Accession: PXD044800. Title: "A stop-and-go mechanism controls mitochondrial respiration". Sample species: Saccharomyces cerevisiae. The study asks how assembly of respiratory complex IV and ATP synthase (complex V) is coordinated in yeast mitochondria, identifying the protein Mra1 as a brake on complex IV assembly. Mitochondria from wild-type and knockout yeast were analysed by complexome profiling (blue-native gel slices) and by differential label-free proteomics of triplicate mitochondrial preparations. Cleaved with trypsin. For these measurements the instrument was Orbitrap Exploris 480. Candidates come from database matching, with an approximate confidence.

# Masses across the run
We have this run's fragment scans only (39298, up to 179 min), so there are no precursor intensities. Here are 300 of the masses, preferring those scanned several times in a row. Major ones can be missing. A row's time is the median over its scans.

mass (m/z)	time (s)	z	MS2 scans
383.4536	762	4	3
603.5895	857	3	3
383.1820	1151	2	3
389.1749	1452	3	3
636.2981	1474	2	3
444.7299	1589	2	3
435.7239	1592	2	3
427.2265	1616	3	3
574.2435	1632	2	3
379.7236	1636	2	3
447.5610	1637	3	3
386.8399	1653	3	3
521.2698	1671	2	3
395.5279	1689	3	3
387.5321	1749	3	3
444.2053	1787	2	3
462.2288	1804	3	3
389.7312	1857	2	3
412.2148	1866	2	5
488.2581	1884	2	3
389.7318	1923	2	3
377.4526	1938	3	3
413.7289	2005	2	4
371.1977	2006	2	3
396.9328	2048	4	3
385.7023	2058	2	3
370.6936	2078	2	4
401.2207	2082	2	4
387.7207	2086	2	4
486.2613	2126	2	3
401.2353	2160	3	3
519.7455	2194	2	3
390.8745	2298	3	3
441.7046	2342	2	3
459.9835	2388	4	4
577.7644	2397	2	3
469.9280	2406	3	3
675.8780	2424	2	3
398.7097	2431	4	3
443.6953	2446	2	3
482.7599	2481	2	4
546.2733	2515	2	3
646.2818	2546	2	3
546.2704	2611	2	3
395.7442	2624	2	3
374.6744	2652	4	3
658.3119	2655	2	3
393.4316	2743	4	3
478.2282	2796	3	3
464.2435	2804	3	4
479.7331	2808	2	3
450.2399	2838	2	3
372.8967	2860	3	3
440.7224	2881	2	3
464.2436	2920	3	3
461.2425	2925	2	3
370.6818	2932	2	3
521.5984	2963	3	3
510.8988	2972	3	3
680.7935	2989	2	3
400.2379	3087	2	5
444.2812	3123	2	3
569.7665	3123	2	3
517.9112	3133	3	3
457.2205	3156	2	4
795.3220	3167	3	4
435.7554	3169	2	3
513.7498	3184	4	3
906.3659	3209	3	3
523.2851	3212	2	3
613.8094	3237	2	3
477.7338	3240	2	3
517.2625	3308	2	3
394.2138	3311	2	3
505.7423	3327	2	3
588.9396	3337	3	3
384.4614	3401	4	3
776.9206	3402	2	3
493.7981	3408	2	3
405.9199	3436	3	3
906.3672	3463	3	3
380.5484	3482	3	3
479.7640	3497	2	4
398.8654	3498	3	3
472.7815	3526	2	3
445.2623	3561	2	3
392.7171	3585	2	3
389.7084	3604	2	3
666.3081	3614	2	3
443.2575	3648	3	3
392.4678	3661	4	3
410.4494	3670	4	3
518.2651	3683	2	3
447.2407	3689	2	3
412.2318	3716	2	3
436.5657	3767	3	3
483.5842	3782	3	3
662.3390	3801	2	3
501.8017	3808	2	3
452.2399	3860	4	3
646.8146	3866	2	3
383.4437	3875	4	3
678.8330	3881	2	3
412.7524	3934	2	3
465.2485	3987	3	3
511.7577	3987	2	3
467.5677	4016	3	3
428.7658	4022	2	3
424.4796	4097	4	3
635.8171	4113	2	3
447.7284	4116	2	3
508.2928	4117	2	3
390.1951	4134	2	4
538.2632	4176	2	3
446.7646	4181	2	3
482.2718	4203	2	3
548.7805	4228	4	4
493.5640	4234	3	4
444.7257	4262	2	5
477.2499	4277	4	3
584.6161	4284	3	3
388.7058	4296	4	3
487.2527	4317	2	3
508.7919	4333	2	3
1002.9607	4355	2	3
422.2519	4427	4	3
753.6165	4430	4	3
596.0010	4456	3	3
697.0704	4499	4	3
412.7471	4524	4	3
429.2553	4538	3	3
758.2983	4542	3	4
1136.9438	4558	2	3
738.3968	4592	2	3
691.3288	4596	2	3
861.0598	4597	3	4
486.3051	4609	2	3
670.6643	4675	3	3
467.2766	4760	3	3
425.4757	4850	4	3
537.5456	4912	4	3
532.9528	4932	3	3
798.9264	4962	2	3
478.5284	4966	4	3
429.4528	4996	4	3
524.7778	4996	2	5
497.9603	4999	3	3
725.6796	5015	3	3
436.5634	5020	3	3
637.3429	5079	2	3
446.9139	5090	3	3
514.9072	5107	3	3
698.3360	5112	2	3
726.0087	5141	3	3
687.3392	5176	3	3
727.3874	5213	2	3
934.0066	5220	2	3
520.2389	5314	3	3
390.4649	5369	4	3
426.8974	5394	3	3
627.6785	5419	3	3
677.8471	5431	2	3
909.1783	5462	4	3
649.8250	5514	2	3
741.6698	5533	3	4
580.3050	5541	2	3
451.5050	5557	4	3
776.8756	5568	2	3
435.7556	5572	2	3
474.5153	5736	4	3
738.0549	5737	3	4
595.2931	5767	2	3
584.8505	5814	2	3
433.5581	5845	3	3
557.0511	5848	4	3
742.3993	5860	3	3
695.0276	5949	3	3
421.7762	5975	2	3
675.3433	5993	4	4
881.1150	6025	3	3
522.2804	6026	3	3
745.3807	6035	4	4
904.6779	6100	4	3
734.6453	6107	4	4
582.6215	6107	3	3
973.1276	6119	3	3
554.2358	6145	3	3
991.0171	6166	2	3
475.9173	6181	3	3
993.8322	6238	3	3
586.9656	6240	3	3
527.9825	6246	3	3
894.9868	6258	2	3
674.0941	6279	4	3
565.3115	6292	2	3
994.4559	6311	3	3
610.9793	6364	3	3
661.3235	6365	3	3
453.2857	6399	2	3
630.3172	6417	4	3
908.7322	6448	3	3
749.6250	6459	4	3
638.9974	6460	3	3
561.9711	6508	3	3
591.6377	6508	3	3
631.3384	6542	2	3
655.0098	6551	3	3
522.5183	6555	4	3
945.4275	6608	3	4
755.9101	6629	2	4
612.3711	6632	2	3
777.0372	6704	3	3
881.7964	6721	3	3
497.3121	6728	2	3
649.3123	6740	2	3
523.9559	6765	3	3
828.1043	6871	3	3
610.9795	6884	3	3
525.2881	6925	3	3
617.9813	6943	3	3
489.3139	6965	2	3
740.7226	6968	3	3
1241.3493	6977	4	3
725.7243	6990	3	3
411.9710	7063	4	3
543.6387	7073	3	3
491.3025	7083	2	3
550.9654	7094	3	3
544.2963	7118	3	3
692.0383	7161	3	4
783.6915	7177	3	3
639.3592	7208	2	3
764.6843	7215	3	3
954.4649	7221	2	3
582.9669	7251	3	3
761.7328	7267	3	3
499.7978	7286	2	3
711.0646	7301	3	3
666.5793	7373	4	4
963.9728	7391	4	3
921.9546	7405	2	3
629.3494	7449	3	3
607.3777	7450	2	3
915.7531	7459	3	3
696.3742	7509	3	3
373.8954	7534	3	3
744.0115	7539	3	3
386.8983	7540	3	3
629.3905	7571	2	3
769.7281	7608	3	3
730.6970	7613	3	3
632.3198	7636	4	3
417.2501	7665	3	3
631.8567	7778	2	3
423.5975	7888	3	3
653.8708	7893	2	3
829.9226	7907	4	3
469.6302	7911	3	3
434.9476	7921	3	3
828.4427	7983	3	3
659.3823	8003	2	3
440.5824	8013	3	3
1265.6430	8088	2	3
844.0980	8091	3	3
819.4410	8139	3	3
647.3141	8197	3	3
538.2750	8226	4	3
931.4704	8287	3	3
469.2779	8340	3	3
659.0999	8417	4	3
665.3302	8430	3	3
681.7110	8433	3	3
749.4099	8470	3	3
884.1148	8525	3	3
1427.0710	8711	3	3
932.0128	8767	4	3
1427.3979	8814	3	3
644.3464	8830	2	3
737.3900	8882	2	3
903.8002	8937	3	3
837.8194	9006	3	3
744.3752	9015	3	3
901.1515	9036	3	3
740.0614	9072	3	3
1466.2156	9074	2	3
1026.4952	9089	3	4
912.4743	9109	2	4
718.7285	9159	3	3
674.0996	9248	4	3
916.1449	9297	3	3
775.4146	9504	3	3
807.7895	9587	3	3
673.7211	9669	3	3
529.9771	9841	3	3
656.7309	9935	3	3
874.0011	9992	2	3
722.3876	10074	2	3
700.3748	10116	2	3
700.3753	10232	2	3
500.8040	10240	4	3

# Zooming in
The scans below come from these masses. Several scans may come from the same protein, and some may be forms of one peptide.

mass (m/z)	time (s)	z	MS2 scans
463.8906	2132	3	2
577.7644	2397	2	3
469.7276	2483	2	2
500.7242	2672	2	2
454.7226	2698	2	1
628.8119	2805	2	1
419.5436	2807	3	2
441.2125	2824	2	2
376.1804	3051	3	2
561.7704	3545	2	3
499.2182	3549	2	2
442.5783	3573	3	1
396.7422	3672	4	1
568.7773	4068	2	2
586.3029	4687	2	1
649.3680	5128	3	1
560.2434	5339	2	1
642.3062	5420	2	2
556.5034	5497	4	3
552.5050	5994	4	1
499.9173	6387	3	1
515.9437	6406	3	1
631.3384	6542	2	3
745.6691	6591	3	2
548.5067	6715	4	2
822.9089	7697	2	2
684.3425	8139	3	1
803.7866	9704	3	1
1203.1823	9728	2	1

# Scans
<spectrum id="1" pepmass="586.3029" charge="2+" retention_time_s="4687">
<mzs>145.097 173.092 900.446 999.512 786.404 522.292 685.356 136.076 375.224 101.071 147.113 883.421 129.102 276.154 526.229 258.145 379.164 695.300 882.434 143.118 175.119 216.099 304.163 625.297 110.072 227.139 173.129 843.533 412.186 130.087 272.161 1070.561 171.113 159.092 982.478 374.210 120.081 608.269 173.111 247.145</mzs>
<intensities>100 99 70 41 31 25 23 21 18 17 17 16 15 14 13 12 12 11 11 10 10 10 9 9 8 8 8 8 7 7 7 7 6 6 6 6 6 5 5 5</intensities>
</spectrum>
Explained peaks:
145.097	a2
173.092	b2
900.446	y7
999.512	y8
786.404	y6
522.292	y4
685.356	y5
136.076	immonium Y
375.224	y3
147.113	y1
883.421	y7-NH3
129.102	y1-H2O
276.154	y2
526.229	internal-NTYF
258.145	y2-H2O
379.164	internal-NTY
882.434	y7-H2O
143.118	internal-AV-CO
216.099	internal-NT
412.186	internal-TYF
130.087	y1-NH3
272.161	b3
1070.561	y9
171.113	internal-AV
120.081	immonium F
247.145	internal-FV
First choice: TAVNTYFVEK 99%

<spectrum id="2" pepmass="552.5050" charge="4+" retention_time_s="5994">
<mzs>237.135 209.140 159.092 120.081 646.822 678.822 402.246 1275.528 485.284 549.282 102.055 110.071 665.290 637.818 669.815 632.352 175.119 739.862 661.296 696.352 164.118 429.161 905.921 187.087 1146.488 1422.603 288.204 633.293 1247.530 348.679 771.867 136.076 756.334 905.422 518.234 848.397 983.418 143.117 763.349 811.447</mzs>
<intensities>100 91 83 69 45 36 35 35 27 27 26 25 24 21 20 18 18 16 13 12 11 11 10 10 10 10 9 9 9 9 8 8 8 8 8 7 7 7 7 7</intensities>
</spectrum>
Explained peaks:
237.135	b2
209.140	a2
159.092	immonium W
120.081	immonium F
646.822	y10-CH4SO++
678.822	y10++
402.246	y3
485.284	y4-CH4SO
549.282	y4
102.055	immonium E
110.071	immonium H
665.290	b6
669.815	y10-H2O++
632.352	y5-CH4SO
175.119	y1
739.862	y11-CH4SO++
661.296	internal-PRDYE
696.352	y5
429.161	internal-PDSE
288.204	y2
348.679	y5++
771.867	y11++
136.076	immonium Y
756.334	b12++
518.234	b5-H2O
763.349	y11-NH3++
First choice: HVPDSEWPRDYEFM[+15.9949]NIR 99%

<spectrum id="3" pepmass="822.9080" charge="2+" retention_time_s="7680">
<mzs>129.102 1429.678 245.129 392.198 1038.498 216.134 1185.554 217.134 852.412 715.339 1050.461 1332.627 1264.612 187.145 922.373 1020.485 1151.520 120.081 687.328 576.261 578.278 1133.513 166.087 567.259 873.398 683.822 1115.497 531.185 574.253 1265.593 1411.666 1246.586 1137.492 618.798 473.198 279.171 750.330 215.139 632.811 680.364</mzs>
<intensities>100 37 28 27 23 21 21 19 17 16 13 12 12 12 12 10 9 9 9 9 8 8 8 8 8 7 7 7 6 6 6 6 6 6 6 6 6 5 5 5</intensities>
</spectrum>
Explained peaks:
1429.678	y12
392.198	internal-PFF
1038.498	y9
216.134	b2
1185.554	y10
852.412	y8
715.339	y12++
1332.627	y11
1020.485	y9-H2O
120.081	immonium F
578.278	internal-PFFW
166.087	y1
683.822	b12++
1265.593	b11
1411.666	y12-H2O
1137.492	b10
279.171	y2
750.330	internal-PFFWGD
680.364	y6
First choice: SKPFFWGDGDKTLF 99%

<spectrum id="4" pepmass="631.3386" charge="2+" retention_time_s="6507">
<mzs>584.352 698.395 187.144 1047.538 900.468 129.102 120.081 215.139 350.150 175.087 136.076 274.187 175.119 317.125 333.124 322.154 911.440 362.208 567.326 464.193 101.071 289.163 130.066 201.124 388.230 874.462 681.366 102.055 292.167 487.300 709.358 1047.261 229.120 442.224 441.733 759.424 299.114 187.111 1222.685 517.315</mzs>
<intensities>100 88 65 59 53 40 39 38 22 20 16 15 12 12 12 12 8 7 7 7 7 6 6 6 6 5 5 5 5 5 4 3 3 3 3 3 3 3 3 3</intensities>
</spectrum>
Explained peaks:
584.352	y5
698.395	y6
187.144	a2
1047.538	y8
900.468	y7
120.081	immonium F
215.139	b2
350.150	internal-FW[+15.9949]
175.119	y1
317.125	internal-W[+15.9949]N
322.154	internal-FW[+15.9949]-CO
362.208	b3
567.326	y5-NH3
464.193	internal-FW[+15.9949]N
289.163	y2
388.230	y3
681.366	y6-NH3
487.300	y4
442.224	y7-NH3++
First choice: TLFW[+15.9949]NPVVNR 90%

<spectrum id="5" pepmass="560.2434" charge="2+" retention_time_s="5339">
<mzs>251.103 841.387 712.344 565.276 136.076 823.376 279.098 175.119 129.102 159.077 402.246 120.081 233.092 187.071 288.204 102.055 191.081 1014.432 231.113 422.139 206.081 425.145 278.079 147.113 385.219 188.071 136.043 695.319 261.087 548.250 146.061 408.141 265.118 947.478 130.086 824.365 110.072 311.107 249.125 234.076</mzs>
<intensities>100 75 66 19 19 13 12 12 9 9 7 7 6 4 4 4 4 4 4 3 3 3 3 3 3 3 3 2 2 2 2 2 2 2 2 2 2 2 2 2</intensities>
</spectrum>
Against scan 2, this peptide measures about 1087.52 Da lighter. Recurring here: scan 2's y1, y2 and y3.
Explained peaks:
251.103	a2
841.387	y6
712.344	y5
565.276	y4
136.076	immonium Y
823.376	y6-H2O
279.098	b2
175.119	y1
402.246	y3
120.081	immonium F
288.204	y2
102.055	immonium E
278.079	internal-M[+31.9898]N
385.219	y3-NH3
695.319	y5-NH3
261.087	b2-H2O
548.250	y4-NH3
408.141	b3
824.365	y6-NH3
311.107	internal-FM[+31.9898]
First choice: DYEFM[+31.9898]NIR 90%

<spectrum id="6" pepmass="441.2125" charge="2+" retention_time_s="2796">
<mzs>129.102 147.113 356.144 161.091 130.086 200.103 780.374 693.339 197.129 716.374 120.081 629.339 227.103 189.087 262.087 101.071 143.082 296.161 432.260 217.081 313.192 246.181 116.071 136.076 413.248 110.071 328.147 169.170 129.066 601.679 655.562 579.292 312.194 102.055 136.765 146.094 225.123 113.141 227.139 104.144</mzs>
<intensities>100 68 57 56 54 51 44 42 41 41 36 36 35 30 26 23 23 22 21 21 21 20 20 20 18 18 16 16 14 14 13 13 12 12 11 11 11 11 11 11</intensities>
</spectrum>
Explained peaks:
129.102	y1-H2O
147.113	y1
161.091	a2
130.086	y1-NH3
780.374	y6
693.339	y5
716.374	y6-CH4SO
629.339	y5-CH4SO
189.087	b2
432.260	y3
246.181	y2
579.292	y4
First choice: TSNM[+15.9949]WVK 98%

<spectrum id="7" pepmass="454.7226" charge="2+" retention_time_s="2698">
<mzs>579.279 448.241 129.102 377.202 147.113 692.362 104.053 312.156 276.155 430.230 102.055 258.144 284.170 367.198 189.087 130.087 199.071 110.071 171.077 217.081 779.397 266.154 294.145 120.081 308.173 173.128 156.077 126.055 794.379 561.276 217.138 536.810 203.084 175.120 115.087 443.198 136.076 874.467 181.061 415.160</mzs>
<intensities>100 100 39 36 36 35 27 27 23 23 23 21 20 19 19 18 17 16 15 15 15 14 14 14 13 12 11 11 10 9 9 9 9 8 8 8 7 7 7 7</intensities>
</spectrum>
Explained peaks:
579.279	y5
448.241	y4
129.102	y1-H2O
377.202	y3
147.113	y1
692.362	y6
104.053	immonium M
312.156	b3-H2O
276.155	y2
430.230	y4-H2O
102.055	a1
258.144	y2-H2O
189.087	a2
130.087	y1-NH3
199.071	b2-H2O
217.081	b2
779.397	y7
203.084	internal-MA
443.198	b4-H2O
First choice: ESLMATEK 99%

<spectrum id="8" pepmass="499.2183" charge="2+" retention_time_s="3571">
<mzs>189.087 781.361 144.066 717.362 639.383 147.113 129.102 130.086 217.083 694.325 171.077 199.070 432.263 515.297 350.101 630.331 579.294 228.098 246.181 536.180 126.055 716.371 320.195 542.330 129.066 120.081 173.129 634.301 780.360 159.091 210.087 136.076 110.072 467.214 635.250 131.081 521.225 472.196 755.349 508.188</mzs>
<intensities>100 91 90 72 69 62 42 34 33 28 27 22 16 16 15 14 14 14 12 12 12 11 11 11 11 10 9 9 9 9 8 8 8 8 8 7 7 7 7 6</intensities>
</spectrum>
Compared with scan 6, this peptide measures about 116.01 Da heavier. Shared peaks include scan 6's y1, y2, y3 and y4.
Explained peaks:
189.087	a2
781.361	y6
717.362	y6-CH4SO
147.113	y1
129.102	y1-H2O
130.086	y1-NH3
217.083	b2
694.325	y5
199.070	b2-H2O
432.263	y3
515.297	y4-CH4SO
350.101	internal-SN[+0.9840]M[+15.9949]
630.331	y5-CH4SO
579.294	y4
246.181	y2
536.180	internal-SN[+0.9840]M[+15.9949]W
159.091	immonium W
First choice: DTSN[+0.9840]M[+15.9949]WVK 98%

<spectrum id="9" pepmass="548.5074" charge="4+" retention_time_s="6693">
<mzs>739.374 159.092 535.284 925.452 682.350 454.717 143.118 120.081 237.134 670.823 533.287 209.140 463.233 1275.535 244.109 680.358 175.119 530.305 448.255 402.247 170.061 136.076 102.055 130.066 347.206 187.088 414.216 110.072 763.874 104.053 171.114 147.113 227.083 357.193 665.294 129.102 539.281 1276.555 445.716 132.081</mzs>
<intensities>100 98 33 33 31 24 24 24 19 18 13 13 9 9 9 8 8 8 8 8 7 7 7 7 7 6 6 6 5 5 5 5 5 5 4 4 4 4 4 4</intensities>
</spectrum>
Compared with scan 2, the neutral mass is about 15.99 Da lighter. Recurring here: scan 2's b2, b6, y1 and y3. Shifted by that mass, divided by the ion's charge: that scan's y4 to 533.287, y5 to 680.358, y10++ to 670.823, y11++ to 763.874.
Explained peaks:
159.092	immonium W
120.081	immonium F
237.134	b2
670.823	y10++
533.287	y4
209.140	a2
680.358	y5
175.119	y1
402.247	y3
136.076	immonium Y
102.055	immonium E
110.072	immonium H
763.874	y11++
104.053	immonium M
665.294	b6
First choice: HVPDSEWPRDYEFMNIR 90%

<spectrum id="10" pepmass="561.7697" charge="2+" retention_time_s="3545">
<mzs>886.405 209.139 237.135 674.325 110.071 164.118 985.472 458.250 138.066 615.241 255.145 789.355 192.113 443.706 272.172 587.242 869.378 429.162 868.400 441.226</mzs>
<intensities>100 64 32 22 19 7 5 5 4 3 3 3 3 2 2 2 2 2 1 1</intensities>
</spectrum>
Explained peaks:
886.405	y7
209.139	a2
237.135	b2
674.325	y5
110.071	immonium H
985.472	y8
458.250	y3
615.241	internal-PDSEW
255.145	y2-NH3
789.355	y6
443.706	y7++
272.172	y2
869.378	y7-NH3
429.162	internal-PDSE
868.400	y7-H2O
441.226	y3-NH3
First choice: HVPDSEWPR 99%

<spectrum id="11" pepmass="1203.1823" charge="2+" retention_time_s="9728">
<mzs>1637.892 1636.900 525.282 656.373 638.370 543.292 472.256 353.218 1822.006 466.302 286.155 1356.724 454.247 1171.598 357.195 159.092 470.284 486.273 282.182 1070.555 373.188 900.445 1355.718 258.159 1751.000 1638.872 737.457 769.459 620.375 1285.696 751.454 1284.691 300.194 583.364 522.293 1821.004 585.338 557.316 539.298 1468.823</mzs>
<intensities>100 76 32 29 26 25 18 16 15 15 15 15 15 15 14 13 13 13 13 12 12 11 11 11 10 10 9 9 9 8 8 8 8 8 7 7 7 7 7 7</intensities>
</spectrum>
Compared with scan 1, the neutral mass is about 1233.76 Da heavier. Shared peaks include that scan's y4, y7 and y9.
Explained peaks:
1637.892	y15 isotope
1636.900	y15
656.373	b6
638.370	b6-H2O
472.256	internal-SVWV
353.218	internal-ALPA
1822.006	y17 isotope
466.302	internal-PAIAL
286.155	internal-VW
1356.724	y12 isotope
1171.598	y10
357.195	internal-WVA
159.092	immonium W
486.273	b4
282.182	b3-H2O
1070.555	y9
373.188	internal-SVW
900.445	y7
1355.718	y12
258.159	internal-VW-CO
769.459	b7
1285.696	y11 isotope
751.454	b7-H2O
1284.691	y11
300.194	b3
522.293	y4
1821.004	y17
585.338	b5
1468.823	y13
First choice: ISVWVALPAIALTAVNTYFVEK 99%

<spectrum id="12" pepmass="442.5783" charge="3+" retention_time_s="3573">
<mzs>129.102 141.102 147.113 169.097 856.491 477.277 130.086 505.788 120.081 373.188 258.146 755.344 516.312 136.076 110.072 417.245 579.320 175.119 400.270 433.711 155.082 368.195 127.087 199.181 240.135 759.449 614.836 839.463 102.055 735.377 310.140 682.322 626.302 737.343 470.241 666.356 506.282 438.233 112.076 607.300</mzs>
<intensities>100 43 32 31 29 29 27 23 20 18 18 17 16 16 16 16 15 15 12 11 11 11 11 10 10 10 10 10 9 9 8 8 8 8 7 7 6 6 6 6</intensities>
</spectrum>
Explained peaks:
129.102	y1-H2O
141.102	a2
147.113	y1
169.097	b2
856.491	y8
477.277	y9++
130.086	y1-NH3
505.788	y10++
120.081	immonium F
373.188	b4
258.146	y2-NH3
516.312	y5
417.245	y4
579.320	y11++
155.082	internal-GP
127.087	internal-GP-CO
759.449	y7
614.836	y12++
839.463	y8-NH3
310.140	internal-PPD
682.322	b7
470.241	b5
438.233	internal-PPDK
First choice: PAFGPPDKVAAQK 99%

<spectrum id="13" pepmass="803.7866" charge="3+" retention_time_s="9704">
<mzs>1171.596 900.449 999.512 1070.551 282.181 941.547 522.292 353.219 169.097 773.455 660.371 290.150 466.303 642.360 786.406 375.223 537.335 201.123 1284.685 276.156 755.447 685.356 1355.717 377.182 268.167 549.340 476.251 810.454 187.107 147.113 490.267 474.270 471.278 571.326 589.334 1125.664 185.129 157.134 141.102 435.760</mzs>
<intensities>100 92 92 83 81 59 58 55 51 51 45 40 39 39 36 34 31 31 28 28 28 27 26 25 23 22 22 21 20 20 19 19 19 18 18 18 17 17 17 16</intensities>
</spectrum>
Against scan 11, the neutral mass is about 3.99 Da heavier. Shared peaks include scan 11's y4, y7, y9, y10, y11 and y12. Moved by the same mass: that scan's b4 to 490.267, b5 to 589.334, b6 to 660.371, b7 to 773.455.
Explained peaks:
1171.596	y10
900.449	y7
999.512	y8
1070.551	y9
282.181	b3-H2O
941.547	b9
522.292	y4
353.219	internal-ALPA
169.097	internal-PA
773.455	b7
660.371	b6
290.150	internal-VW[+3.9949]
466.303	internal-PAIAL
642.360	b6-H2O
786.406	y6
375.223	y3
201.123	b2
1284.685	y11
276.156	y2
755.447	b7-H2O
685.356	y5
1355.717	y12
377.182	internal-SVW[+3.9949]
476.251	internal-SVW[+3.9949]V
187.107	internal-SV
147.113	y1
490.267	b4
474.270	internal-W[+3.9949]VAL
571.326	b5-H2O
589.334	b5
1125.664	b11
185.129	internal-AL
157.134	internal-AL-CO
141.102	internal-PA-CO
First choice: ISVW[+3.9949]VALPAIALTAVNTYFVEK 90%

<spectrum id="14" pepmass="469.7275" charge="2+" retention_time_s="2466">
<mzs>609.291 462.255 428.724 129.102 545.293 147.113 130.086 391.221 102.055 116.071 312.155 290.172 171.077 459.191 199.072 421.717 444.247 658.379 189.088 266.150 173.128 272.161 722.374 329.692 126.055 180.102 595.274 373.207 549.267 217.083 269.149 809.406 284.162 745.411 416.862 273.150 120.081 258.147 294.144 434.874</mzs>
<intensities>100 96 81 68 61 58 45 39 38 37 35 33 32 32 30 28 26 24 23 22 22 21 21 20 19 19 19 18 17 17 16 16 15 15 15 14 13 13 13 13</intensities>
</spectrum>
Compared with scan 7, this peptide measures about 30.01 Da heavier. Shared peaks include scan 7's b2 and y1. Moved by the same mass: scan 7's y5 to 609.291, y6 to 722.374, y7 to 809.406.
Explained peaks:
609.291	y5
462.255	y4
129.102	y1-H2O
545.293	y5-CH4SO
147.113	y1
130.086	y1-NH3
391.221	y3
102.055	a1
312.155	b3-H2O
290.172	y2
459.191	b4-H2O
199.072	b2-H2O
444.247	y4-H2O
658.379	y6-CH4SO
189.088	a2
272.161	y2-H2O
722.374	y6
373.207	y3-H2O
217.083	b2
809.406	y7
745.411	y7-CH4SO
First choice: ESLM[+15.9949]ATE[+14.0157]K 90%

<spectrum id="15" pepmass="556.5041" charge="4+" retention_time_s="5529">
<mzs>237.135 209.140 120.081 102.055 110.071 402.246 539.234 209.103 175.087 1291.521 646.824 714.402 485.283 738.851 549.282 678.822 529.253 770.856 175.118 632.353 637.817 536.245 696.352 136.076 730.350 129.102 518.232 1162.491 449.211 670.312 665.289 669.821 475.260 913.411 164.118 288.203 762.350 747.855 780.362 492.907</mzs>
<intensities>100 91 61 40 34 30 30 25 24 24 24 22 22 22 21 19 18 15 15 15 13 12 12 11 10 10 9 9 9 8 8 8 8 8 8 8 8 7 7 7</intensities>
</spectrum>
Against scan 2, this peptide measures about 16.00 Da heavier. Recurring here: scan 2's b2, b6, y1, y2, y3, y4, y5 and y10++.
Explained peaks:
237.135	b2
209.140	a2
120.081	immonium F
102.055	immonium E
110.071	immonium H
402.246	y3
646.824	y10-CH4SO++
485.283	y4-CH4SO
549.282	y4
678.822	y10++
770.856	y11-H2O++
175.118	y1
632.353	y5-CH4SO
536.245	b5
696.352	y5
136.076	immonium Y
518.232	b5-H2O
449.211	b4
670.312	y10-NH3++
665.289	b6
669.821	y10-H2O++
288.203	y2
First choice: HVPDSEW[+15.9949]PRDYEFM[+15.9949]NIR 75%

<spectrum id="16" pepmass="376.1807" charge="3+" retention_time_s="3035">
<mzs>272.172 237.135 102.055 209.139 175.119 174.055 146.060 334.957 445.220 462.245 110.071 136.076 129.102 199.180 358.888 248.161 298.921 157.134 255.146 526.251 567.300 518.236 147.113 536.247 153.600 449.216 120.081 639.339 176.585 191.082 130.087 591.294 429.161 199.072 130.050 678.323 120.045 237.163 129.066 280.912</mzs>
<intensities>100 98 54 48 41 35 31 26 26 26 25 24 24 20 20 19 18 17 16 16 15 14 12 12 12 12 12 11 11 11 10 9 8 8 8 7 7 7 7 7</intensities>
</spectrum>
Relative to scan 10, the neutral mass is about 4.00 Da heavier. Shared peaks include scan 10's b2 and y2. Shifted by that mass: scan 10's y3 to 462.245, y5 to 678.323.
Explained peaks:
272.172	y2
237.135	b2
102.055	immonium E
209.139	a2
175.119	y1
445.220	y3-NH3
462.245	y3
110.071	immonium H
255.146	y2-NH3
518.236	b5-H2O
536.247	b5
449.216	b4
591.294	y4
429.161	internal-PDSE
678.323	y5
First choice: HVPDSEW[+3.9949]PR 90%

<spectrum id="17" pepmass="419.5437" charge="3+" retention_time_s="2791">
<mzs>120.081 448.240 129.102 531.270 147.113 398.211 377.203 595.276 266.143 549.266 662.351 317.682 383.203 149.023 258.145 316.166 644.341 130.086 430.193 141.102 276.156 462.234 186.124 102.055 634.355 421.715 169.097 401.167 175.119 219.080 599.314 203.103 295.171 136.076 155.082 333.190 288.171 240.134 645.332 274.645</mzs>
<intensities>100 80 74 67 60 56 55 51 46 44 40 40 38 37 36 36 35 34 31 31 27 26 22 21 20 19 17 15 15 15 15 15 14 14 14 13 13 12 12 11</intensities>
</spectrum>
Against scan 7, the neutral mass is about 348.18 Da heavier. The peaks in common include scan 7's y1, y2, y3 and y4.
Explained peaks:
120.081	immonium F
448.240	y4
129.102	y1-H2O
147.113	y1
398.211	prec-CH4SO+++
377.203	y3
595.276	y5
549.266	b4
662.351	b5
258.145	y2-H2O
316.166	b2-NH3
644.341	b5-H2O
130.086	y1-NH3
276.156	y2
462.234	b3
102.055	immonium E
634.355	a5
219.080	internal-M[+15.9949]A
333.190	b2
First choice: FK[+57.0215]ESLM[+15.9949]ATEK 50% / [+57.0215]-FKESLM[+15.9949]ATEK 20%
Same sequence; the site is what is uncertain.

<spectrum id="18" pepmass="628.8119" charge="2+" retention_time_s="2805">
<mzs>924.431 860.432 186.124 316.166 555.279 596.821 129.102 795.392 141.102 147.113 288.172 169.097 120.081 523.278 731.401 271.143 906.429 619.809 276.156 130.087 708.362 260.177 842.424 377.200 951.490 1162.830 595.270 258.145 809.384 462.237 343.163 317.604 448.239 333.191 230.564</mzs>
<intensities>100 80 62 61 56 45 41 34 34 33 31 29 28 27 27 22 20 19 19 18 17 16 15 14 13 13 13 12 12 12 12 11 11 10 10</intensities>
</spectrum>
Compared with scan 7, the neutral mass is about 348.18 Da heavier. Shared peaks include that scan's y1, y2, y3 and y4.
Explained peaks:
924.431	y8
860.432	y8-CH4SO
316.166	b2-NH3
555.279	y9++
129.102	y1-H2O
795.392	y7
147.113	y1
120.081	immonium F
523.278	y9-CH4SO++
906.429	y8-H2O
619.809	prec-H2O++
276.156	y2
130.087	y1-NH3
708.362	y6
377.200	y3
595.270	y5
258.145	y2-H2O
809.384	b6
462.237	b3
448.239	y4
333.191	b2
First choice: FK[+57.0215]ESLM[+15.9949]ATEK 75%

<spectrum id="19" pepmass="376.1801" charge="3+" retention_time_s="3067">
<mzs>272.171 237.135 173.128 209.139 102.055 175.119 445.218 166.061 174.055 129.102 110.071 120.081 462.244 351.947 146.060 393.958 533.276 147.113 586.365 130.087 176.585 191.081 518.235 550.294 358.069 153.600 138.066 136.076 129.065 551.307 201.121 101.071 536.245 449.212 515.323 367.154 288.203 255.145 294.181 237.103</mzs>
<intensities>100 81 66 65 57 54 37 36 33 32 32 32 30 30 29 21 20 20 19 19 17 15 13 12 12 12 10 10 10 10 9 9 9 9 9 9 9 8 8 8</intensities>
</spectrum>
The same precursor as scan 16. The peaks in common include that scan's b2, b4, b5, y1, y2 and y3.
Explained peaks:
272.171	y2
237.135	b2
209.139	a2
102.055	immonium E
175.119	y1
445.218	y3-NH3
110.071	immonium H
462.244	y3
518.235	b5-H2O
536.245	b5
449.212	b4
255.145	y2-NH3
First choice: HVPDSEW[+3.9949]PR 90%

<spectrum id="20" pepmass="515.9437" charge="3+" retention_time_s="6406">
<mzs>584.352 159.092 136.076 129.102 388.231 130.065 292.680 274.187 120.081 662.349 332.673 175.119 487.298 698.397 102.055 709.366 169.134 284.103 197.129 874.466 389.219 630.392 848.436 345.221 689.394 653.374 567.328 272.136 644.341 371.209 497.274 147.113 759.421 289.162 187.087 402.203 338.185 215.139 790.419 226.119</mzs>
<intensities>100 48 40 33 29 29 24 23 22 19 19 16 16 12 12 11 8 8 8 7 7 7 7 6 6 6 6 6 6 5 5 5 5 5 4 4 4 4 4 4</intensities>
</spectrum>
Compared with scan 4, the neutral mass is about 284.15 Da heavier. The peaks in common include scan 4's y1, y2, y3, y4, y5 and y6.
Explained peaks:
584.352	y5
159.092	immonium W
388.231	y3
292.680	y5++
120.081	immonium F
662.349	b6
175.119	y1
487.298	y4
698.397	y6
169.134	internal-PV-CO
197.129	internal-PV
848.436	b7
567.328	y5-NH3
272.136	y2-NH3
644.341	b6-H2O
371.209	y3-NH3
497.274	b5-H2O
289.162	y2
402.203	b4
215.139	internal-TL
First choice: GDKTLFWNPVVNR 99%

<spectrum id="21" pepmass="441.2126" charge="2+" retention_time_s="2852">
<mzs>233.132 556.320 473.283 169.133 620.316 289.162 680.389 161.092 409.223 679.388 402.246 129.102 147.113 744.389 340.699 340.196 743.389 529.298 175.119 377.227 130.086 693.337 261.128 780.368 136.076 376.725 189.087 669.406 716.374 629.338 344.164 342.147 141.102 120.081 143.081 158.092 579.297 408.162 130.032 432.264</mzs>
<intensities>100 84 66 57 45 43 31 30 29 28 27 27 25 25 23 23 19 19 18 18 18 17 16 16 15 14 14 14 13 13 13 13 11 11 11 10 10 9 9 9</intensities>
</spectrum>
The same precursor as scan 6. Recurring here: scan 6's b2, y1, y3, y4, y5 and y6.
Explained peaks:
161.092	a2
129.102	y1-H2O
147.113	y1
130.086	y1-NH3
693.337	y5
780.368	y6
189.087	b2
716.374	y6-CH4SO
629.338	y5-CH4SO
579.297	y4
432.264	y3
First choice: TSNM[+15.9949]WVK 90%

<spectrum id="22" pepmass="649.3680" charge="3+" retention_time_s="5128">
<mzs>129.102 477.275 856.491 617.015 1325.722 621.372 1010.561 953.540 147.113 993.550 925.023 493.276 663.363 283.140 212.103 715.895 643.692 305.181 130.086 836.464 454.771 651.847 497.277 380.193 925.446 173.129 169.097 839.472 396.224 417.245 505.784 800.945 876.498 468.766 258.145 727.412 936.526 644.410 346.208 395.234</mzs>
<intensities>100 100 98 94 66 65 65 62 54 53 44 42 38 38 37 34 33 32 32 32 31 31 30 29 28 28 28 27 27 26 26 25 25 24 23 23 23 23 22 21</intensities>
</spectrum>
Against scan 12, the neutral mass is about 620.37 Da heavier. The peaks in common include scan 12's y1, y4, y8, y9++ and y10++. Shifted by that mass, divided by the ion's charge: that scan's b4 to 993.550 (b10 here), y12++ to 925.023 (y18++ here).
Explained peaks:
129.102	y1-H2O
477.275	y9++
856.491	y8
617.015	y18+++
1325.722	y13
621.372	b6
1010.561	y10
953.540	y9
147.113	y1
993.550	b10
925.023	y18++
493.276	b5
663.363	y13++
283.140	internal-PNA
212.103	internal-PN
715.895	b14++
643.692	prec-NH3+++
130.086	y1-NH3
836.464	b17++
651.847	b13++
497.277	b10++
380.193	b4
169.097	internal-PA
396.224	internal-PNAL
417.245	y4
505.784	y10++
800.945	b16++
876.498	y17++
468.766	b9++
258.145	y2-NH3
727.412	y14++
936.526	b9
644.410	y6
346.208	y3
395.234	b8++
First choice: PPNALKPAFGPPDKVAAQK 99%

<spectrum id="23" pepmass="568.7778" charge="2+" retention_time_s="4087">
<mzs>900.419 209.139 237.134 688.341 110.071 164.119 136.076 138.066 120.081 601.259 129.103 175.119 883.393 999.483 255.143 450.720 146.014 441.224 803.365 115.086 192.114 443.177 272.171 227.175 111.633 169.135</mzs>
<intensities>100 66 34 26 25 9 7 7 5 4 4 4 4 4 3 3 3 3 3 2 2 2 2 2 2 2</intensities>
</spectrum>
Against scan 10, this peptide measures about 14.02 Da heavier. The peaks in common include that scan's b2 and y2. Shifted by that mass: that scan's y5 to 688.341, y6 to 803.365, y7 to 900.419, y8 to 999.483.
Explained peaks:
900.419	y7
209.139	a2
237.134	b2
688.341	y5
110.071	immonium H
175.119	y1
883.393	y7-NH3
999.483	y8
255.143	y2-NH3
441.224	y3-NH3
803.365	y6
443.177	internal-PDSE[+14.0157]
272.171	y2
First choice: HVPDSE[+14.0157]WPR 85%

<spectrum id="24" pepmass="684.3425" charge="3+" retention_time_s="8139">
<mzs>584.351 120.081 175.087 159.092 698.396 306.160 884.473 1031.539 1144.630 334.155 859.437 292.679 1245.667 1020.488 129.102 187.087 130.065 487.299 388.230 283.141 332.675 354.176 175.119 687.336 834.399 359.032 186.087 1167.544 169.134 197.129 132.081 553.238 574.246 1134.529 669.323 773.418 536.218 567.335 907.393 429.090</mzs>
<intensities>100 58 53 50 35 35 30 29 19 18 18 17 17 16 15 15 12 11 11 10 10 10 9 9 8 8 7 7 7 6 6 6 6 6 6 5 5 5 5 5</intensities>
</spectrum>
Relative to scan 20, this peptide measures about 505.20 Da heavier. The peaks in common include scan 20's y1, y3, y4, y5, y5++ and y6. Shifted by that mass: scan 20's b4 to 907.393 (b8 here), b6 to 1167.544 (b10 here).
Explained peaks:
584.351	y5
120.081	immonium F
159.092	immonium W
698.396	y6
306.160	a2
884.473	y7
1031.539	y8
1144.630	y9
334.155	b2
859.437	y15++
292.679	y5++
1245.667	y10
1020.488	b9
487.299	y4
388.230	y3
175.119	y1
1167.544	b10
169.134	internal-PV-CO
197.129	internal-PV
773.418	y13++
907.393	b8
First choice: FWGDGDKTLFWNPVVNR 99%

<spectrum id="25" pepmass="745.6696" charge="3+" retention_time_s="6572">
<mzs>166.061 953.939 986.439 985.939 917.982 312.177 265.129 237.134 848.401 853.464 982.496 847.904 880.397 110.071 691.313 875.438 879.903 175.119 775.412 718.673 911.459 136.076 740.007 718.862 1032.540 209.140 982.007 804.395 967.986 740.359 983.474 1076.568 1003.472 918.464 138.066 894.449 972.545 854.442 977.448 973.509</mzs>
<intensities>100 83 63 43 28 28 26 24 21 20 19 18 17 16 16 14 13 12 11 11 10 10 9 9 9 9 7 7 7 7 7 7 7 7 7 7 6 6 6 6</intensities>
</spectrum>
Explained peaks:
166.061	b1
953.939	y15-CH4SO++
986.439	y15++ isotope
985.939	y15++
265.129	b2
237.134	a2
848.401	y13-CH4SO++ isotope
847.904	y13-CH4SO++
880.397	y13++ isotope
110.071	immonium H
879.903	y13++
175.119	y1
136.076	immonium Y
138.066	a1
First choice: [+27.9949]-HVPDSEWPRDYEFM[+15.9949]NIR 30% / [+27.9949]-HVPDSEW[+15.9949]PRDYEFMNIR 5%
Same sequence; the site is what is uncertain.

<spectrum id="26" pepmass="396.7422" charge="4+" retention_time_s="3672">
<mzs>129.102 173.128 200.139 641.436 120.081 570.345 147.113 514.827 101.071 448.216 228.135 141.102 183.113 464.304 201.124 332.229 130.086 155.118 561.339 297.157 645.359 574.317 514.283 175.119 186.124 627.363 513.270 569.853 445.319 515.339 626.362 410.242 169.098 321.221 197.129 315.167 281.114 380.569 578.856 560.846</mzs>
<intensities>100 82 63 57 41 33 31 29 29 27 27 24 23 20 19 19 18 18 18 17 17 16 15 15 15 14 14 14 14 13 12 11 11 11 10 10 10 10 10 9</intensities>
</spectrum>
Explained peaks: nothing assigned
First choice: unknown

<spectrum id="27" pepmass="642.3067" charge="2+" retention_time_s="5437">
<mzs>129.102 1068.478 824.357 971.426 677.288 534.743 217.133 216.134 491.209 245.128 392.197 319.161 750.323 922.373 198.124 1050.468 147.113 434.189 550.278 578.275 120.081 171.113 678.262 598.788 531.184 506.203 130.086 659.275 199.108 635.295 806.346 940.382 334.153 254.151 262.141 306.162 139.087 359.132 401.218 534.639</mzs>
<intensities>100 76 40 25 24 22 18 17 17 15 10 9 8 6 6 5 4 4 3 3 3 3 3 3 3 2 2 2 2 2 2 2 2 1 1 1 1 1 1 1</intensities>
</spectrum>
Relative to scan 3, this peptide measures about 361.20 Da lighter. The peaks in common include scan 3's b2. Shifted by that mass: that scan's y6 to 319.161 (y3 here), y8 to 491.209 (y5 here), y9 to 677.288 (y6 here), y10 to 824.357 (y7 here), y11 to 971.426 (y8 here).
Explained peaks:
129.102	y1-H2O
1068.478	y9
824.357	y7
971.426	y8
677.288	y6
534.743	y9++
217.133	internal-PF-CO
216.134	b2
491.209	y5
245.128	internal-PF
392.197	internal-PFF
319.161	y3
750.323	internal-PFFWGD
198.124	b2-H2O
1050.468	y9-H2O
147.113	y1
434.189	y4
578.275	internal-PFFW
120.081	immonium F
598.788	y10++
506.203	internal-FWGD
130.086	y1-NH3
659.275	y6-H2O
199.108	b2-NH3
635.295	internal-PFFWG
806.346	y7-H2O
334.153	internal-FW
262.141	y2
306.162	internal-FW-CO
359.132	internal-WGD
First choice: SKPFFWGDGDK 99%

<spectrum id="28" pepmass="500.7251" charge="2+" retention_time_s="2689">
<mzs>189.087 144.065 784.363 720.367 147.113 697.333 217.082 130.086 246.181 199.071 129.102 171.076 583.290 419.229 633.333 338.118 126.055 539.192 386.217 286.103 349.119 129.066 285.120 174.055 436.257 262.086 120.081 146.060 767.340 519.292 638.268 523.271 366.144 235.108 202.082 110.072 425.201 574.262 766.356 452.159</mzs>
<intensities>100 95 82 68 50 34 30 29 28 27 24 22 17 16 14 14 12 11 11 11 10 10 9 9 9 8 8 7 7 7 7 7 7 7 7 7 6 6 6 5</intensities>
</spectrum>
Relative to scan 8, the neutral mass is about 3.01 Da heavier. Shared peaks include scan 8's b2, y1 and y2. Moved by the same mass: that scan's y5 to 697.333, y6 to 784.363.
Explained peaks:
189.087	a2
784.363	y6
720.367	y6-CH4SO
147.113	y1
697.333	y5
217.082	b2
130.086	y1-NH3
246.181	y2
199.071	b2-H2O
129.102	y1-H2O
583.290	y4
419.229	y3-NH3
633.333	y5-CH4SO
338.118	internal-M[+15.9949]W[+3.9949]
539.192	internal-SNM[+15.9949]W[+3.9949]
286.103	b3-H2O
349.119	internal-SNM[+15.9949]
436.257	y3
262.086	internal-NM[+15.9949]
767.340	y6-NH3
519.292	y4-CH4SO
202.082	internal-SN
766.356	y6-H2O
452.159	internal-NM[+15.9949]W[+3.9949]
First choice: DTSNM[+15.9949]W[+3.9949]VK 90%

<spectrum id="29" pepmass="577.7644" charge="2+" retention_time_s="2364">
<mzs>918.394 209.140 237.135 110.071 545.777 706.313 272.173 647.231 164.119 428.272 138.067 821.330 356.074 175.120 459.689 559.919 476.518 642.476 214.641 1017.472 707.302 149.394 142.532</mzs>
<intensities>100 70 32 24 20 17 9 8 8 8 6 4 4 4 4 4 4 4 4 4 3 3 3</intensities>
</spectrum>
Relative to scan 10, the neutral mass is about 31.99 Da heavier. Recurring here: that scan's b2 and y2. Shifted by that mass: scan 10's y5 to 706.313, y6 to 821.330, y7 to 918.394, y8 to 1017.472.
Explained peaks:
918.394	y7
209.140	a2
237.135	b2
110.071	immonium H
706.313	y5
272.173	y2
647.231	internal-PDSEW[+31.9898]
821.330	y6
175.120	y1
1017.472	y8
First choice: HVPDSEW[+31.9898]PR 85%

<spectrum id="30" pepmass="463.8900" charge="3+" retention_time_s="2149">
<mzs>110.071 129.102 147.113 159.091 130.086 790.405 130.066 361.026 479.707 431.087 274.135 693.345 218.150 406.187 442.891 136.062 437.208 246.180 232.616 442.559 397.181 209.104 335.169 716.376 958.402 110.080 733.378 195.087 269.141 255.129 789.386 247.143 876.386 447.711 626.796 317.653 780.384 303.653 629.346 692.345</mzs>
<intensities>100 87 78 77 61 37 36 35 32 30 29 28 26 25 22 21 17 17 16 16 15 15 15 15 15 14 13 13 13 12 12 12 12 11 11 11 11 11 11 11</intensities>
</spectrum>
Against scan 21, this peptide measures about 508.24 Da heavier. Shared peaks include scan 21's y1, y5 and y6.
Explained peaks:
110.071	immonium H
129.102	y1-H2O
147.113	y1
159.091	immonium W
130.086	y1-NH3
479.707	b8++
693.345	y5
406.187	b7++
442.891	prec-CH4SO+++ isotope
246.180	y2
442.559	prec-CH4SO+++
397.181	b7-H2O++
209.104	b2
716.376	y6-CH4SO
958.402	b8
255.129	b4++
626.796	y10++
780.384	y6
First choice: HAK[+57.0215]DTSNM[+15.9949]WVK 65%

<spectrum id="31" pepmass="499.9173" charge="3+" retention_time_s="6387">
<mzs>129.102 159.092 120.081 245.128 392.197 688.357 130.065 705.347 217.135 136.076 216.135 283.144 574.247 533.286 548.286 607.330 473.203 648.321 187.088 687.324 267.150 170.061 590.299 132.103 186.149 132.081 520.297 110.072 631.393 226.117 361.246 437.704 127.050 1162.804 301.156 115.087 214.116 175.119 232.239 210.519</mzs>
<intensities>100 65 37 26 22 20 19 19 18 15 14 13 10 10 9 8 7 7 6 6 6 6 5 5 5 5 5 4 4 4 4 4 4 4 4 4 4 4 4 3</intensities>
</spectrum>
Against scan 3, the neutral mass is about 147.07 Da lighter. Recurring here: that scan's b2. Moved by the same mass: that scan's y2 to 132.103 (y1 here), y6 to 533.286 (y5 here), y8 to 705.347 (y7 here).
Explained peaks:
159.092	immonium W
120.081	immonium F
392.197	internal-PFF
705.347	y7
216.135	b2
533.286	y5
607.330	b5
648.321	y6
687.324	y7-H2O
267.150	y5++
590.299	b5-NH3
132.103	y1
520.297	internal-KPFF
361.246	y3
437.704	y8-NH3++
First choice: SKPFFWGDGDKTL 99%

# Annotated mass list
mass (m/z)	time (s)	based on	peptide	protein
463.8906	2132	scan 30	HAK[+57.0215]DTSNM[+15.9949]WVK (uncertain)	COX13, if the peptide is right
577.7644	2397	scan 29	HVPDSEW[+31.9898]PR	COX13
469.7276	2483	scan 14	ESLM[+15.9949]ATE[+14.0157]K	COX13
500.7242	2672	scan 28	DTSNM[+15.9949]W[+3.9949]VK	COX13
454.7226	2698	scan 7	ESLMATEK	COX13
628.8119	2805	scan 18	FK[+57.0215]ESLM[+15.9949]ATEK (uncertain)	COX13, if the peptide is right
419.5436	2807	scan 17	FK[+57.0215]ESLM[+15.9949]ATEK (uncertain)	COX13, if the peptide is right
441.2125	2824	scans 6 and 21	TSNM[+15.9949]WVK	COX13
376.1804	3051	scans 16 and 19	HVPDSEW[+3.9949]PR	COX13
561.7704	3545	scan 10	HVPDSEWPR	COX13
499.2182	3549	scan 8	DTSN[+0.9840]M[+15.9949]WVK	COX13
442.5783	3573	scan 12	PAFGPPDKVAAQK	COX13
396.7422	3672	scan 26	unassigned	-
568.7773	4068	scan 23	HVPDSE[+14.0157]WPR	COX13
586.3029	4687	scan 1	TAVNTYFVEK	COX13
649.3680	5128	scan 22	PPNALKPAFGPPDKVAAQK	COX13
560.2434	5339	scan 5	DYEFM[+31.9898]NIR	COX13
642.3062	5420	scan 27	SKPFFWGDGDK	COX13
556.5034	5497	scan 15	HVPDSEW[+15.9949]PRDYEFM[+15.9949]NIR (uncertain)	COX13, if the peptide is right
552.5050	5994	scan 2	HVPDSEWPRDYEFM[+15.9949]NIR	COX13
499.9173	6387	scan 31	SKPFFWGDGDKTL	COX13
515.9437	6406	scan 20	GDKTLFWNPVVNR	COX13
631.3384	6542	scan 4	TLFW[+15.9949]NPVVNR	COX13
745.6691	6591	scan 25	[+27.9949]-HVPDSEWPRDYEFM[+15.9949]NIR (only a guess)	COX13, if the peptide is right
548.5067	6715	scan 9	HVPDSEWPRDYEFMNIR	COX13
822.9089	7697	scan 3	SKPFFWGDGDKTLF	COX13
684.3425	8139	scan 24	FWGDGDKTLFWNPVVNR	COX13
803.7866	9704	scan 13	ISVW[+3.9949]VALPAIALTAVNTYFVEK	COX13
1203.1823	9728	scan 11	ISVWVALPAIALTAVNTYFVEK	COX13

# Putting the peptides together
- Scans 1, 2, 3, 4, 5, 6, 7, 8, 9, 10, 11, 12, 13, 14, 16, 19, 20, 21, 22, 23, 24, 27, 28, 29 and 31: 16 peptides of Cytochrome c oxidase subunit 13, mitochondrial (COX13, P32799). These scans cover residues 14-32, 35-42, 46-75 and 86-123 of its 129 residues. Scans 15, 17, 18, 25 and 30 may belong here too.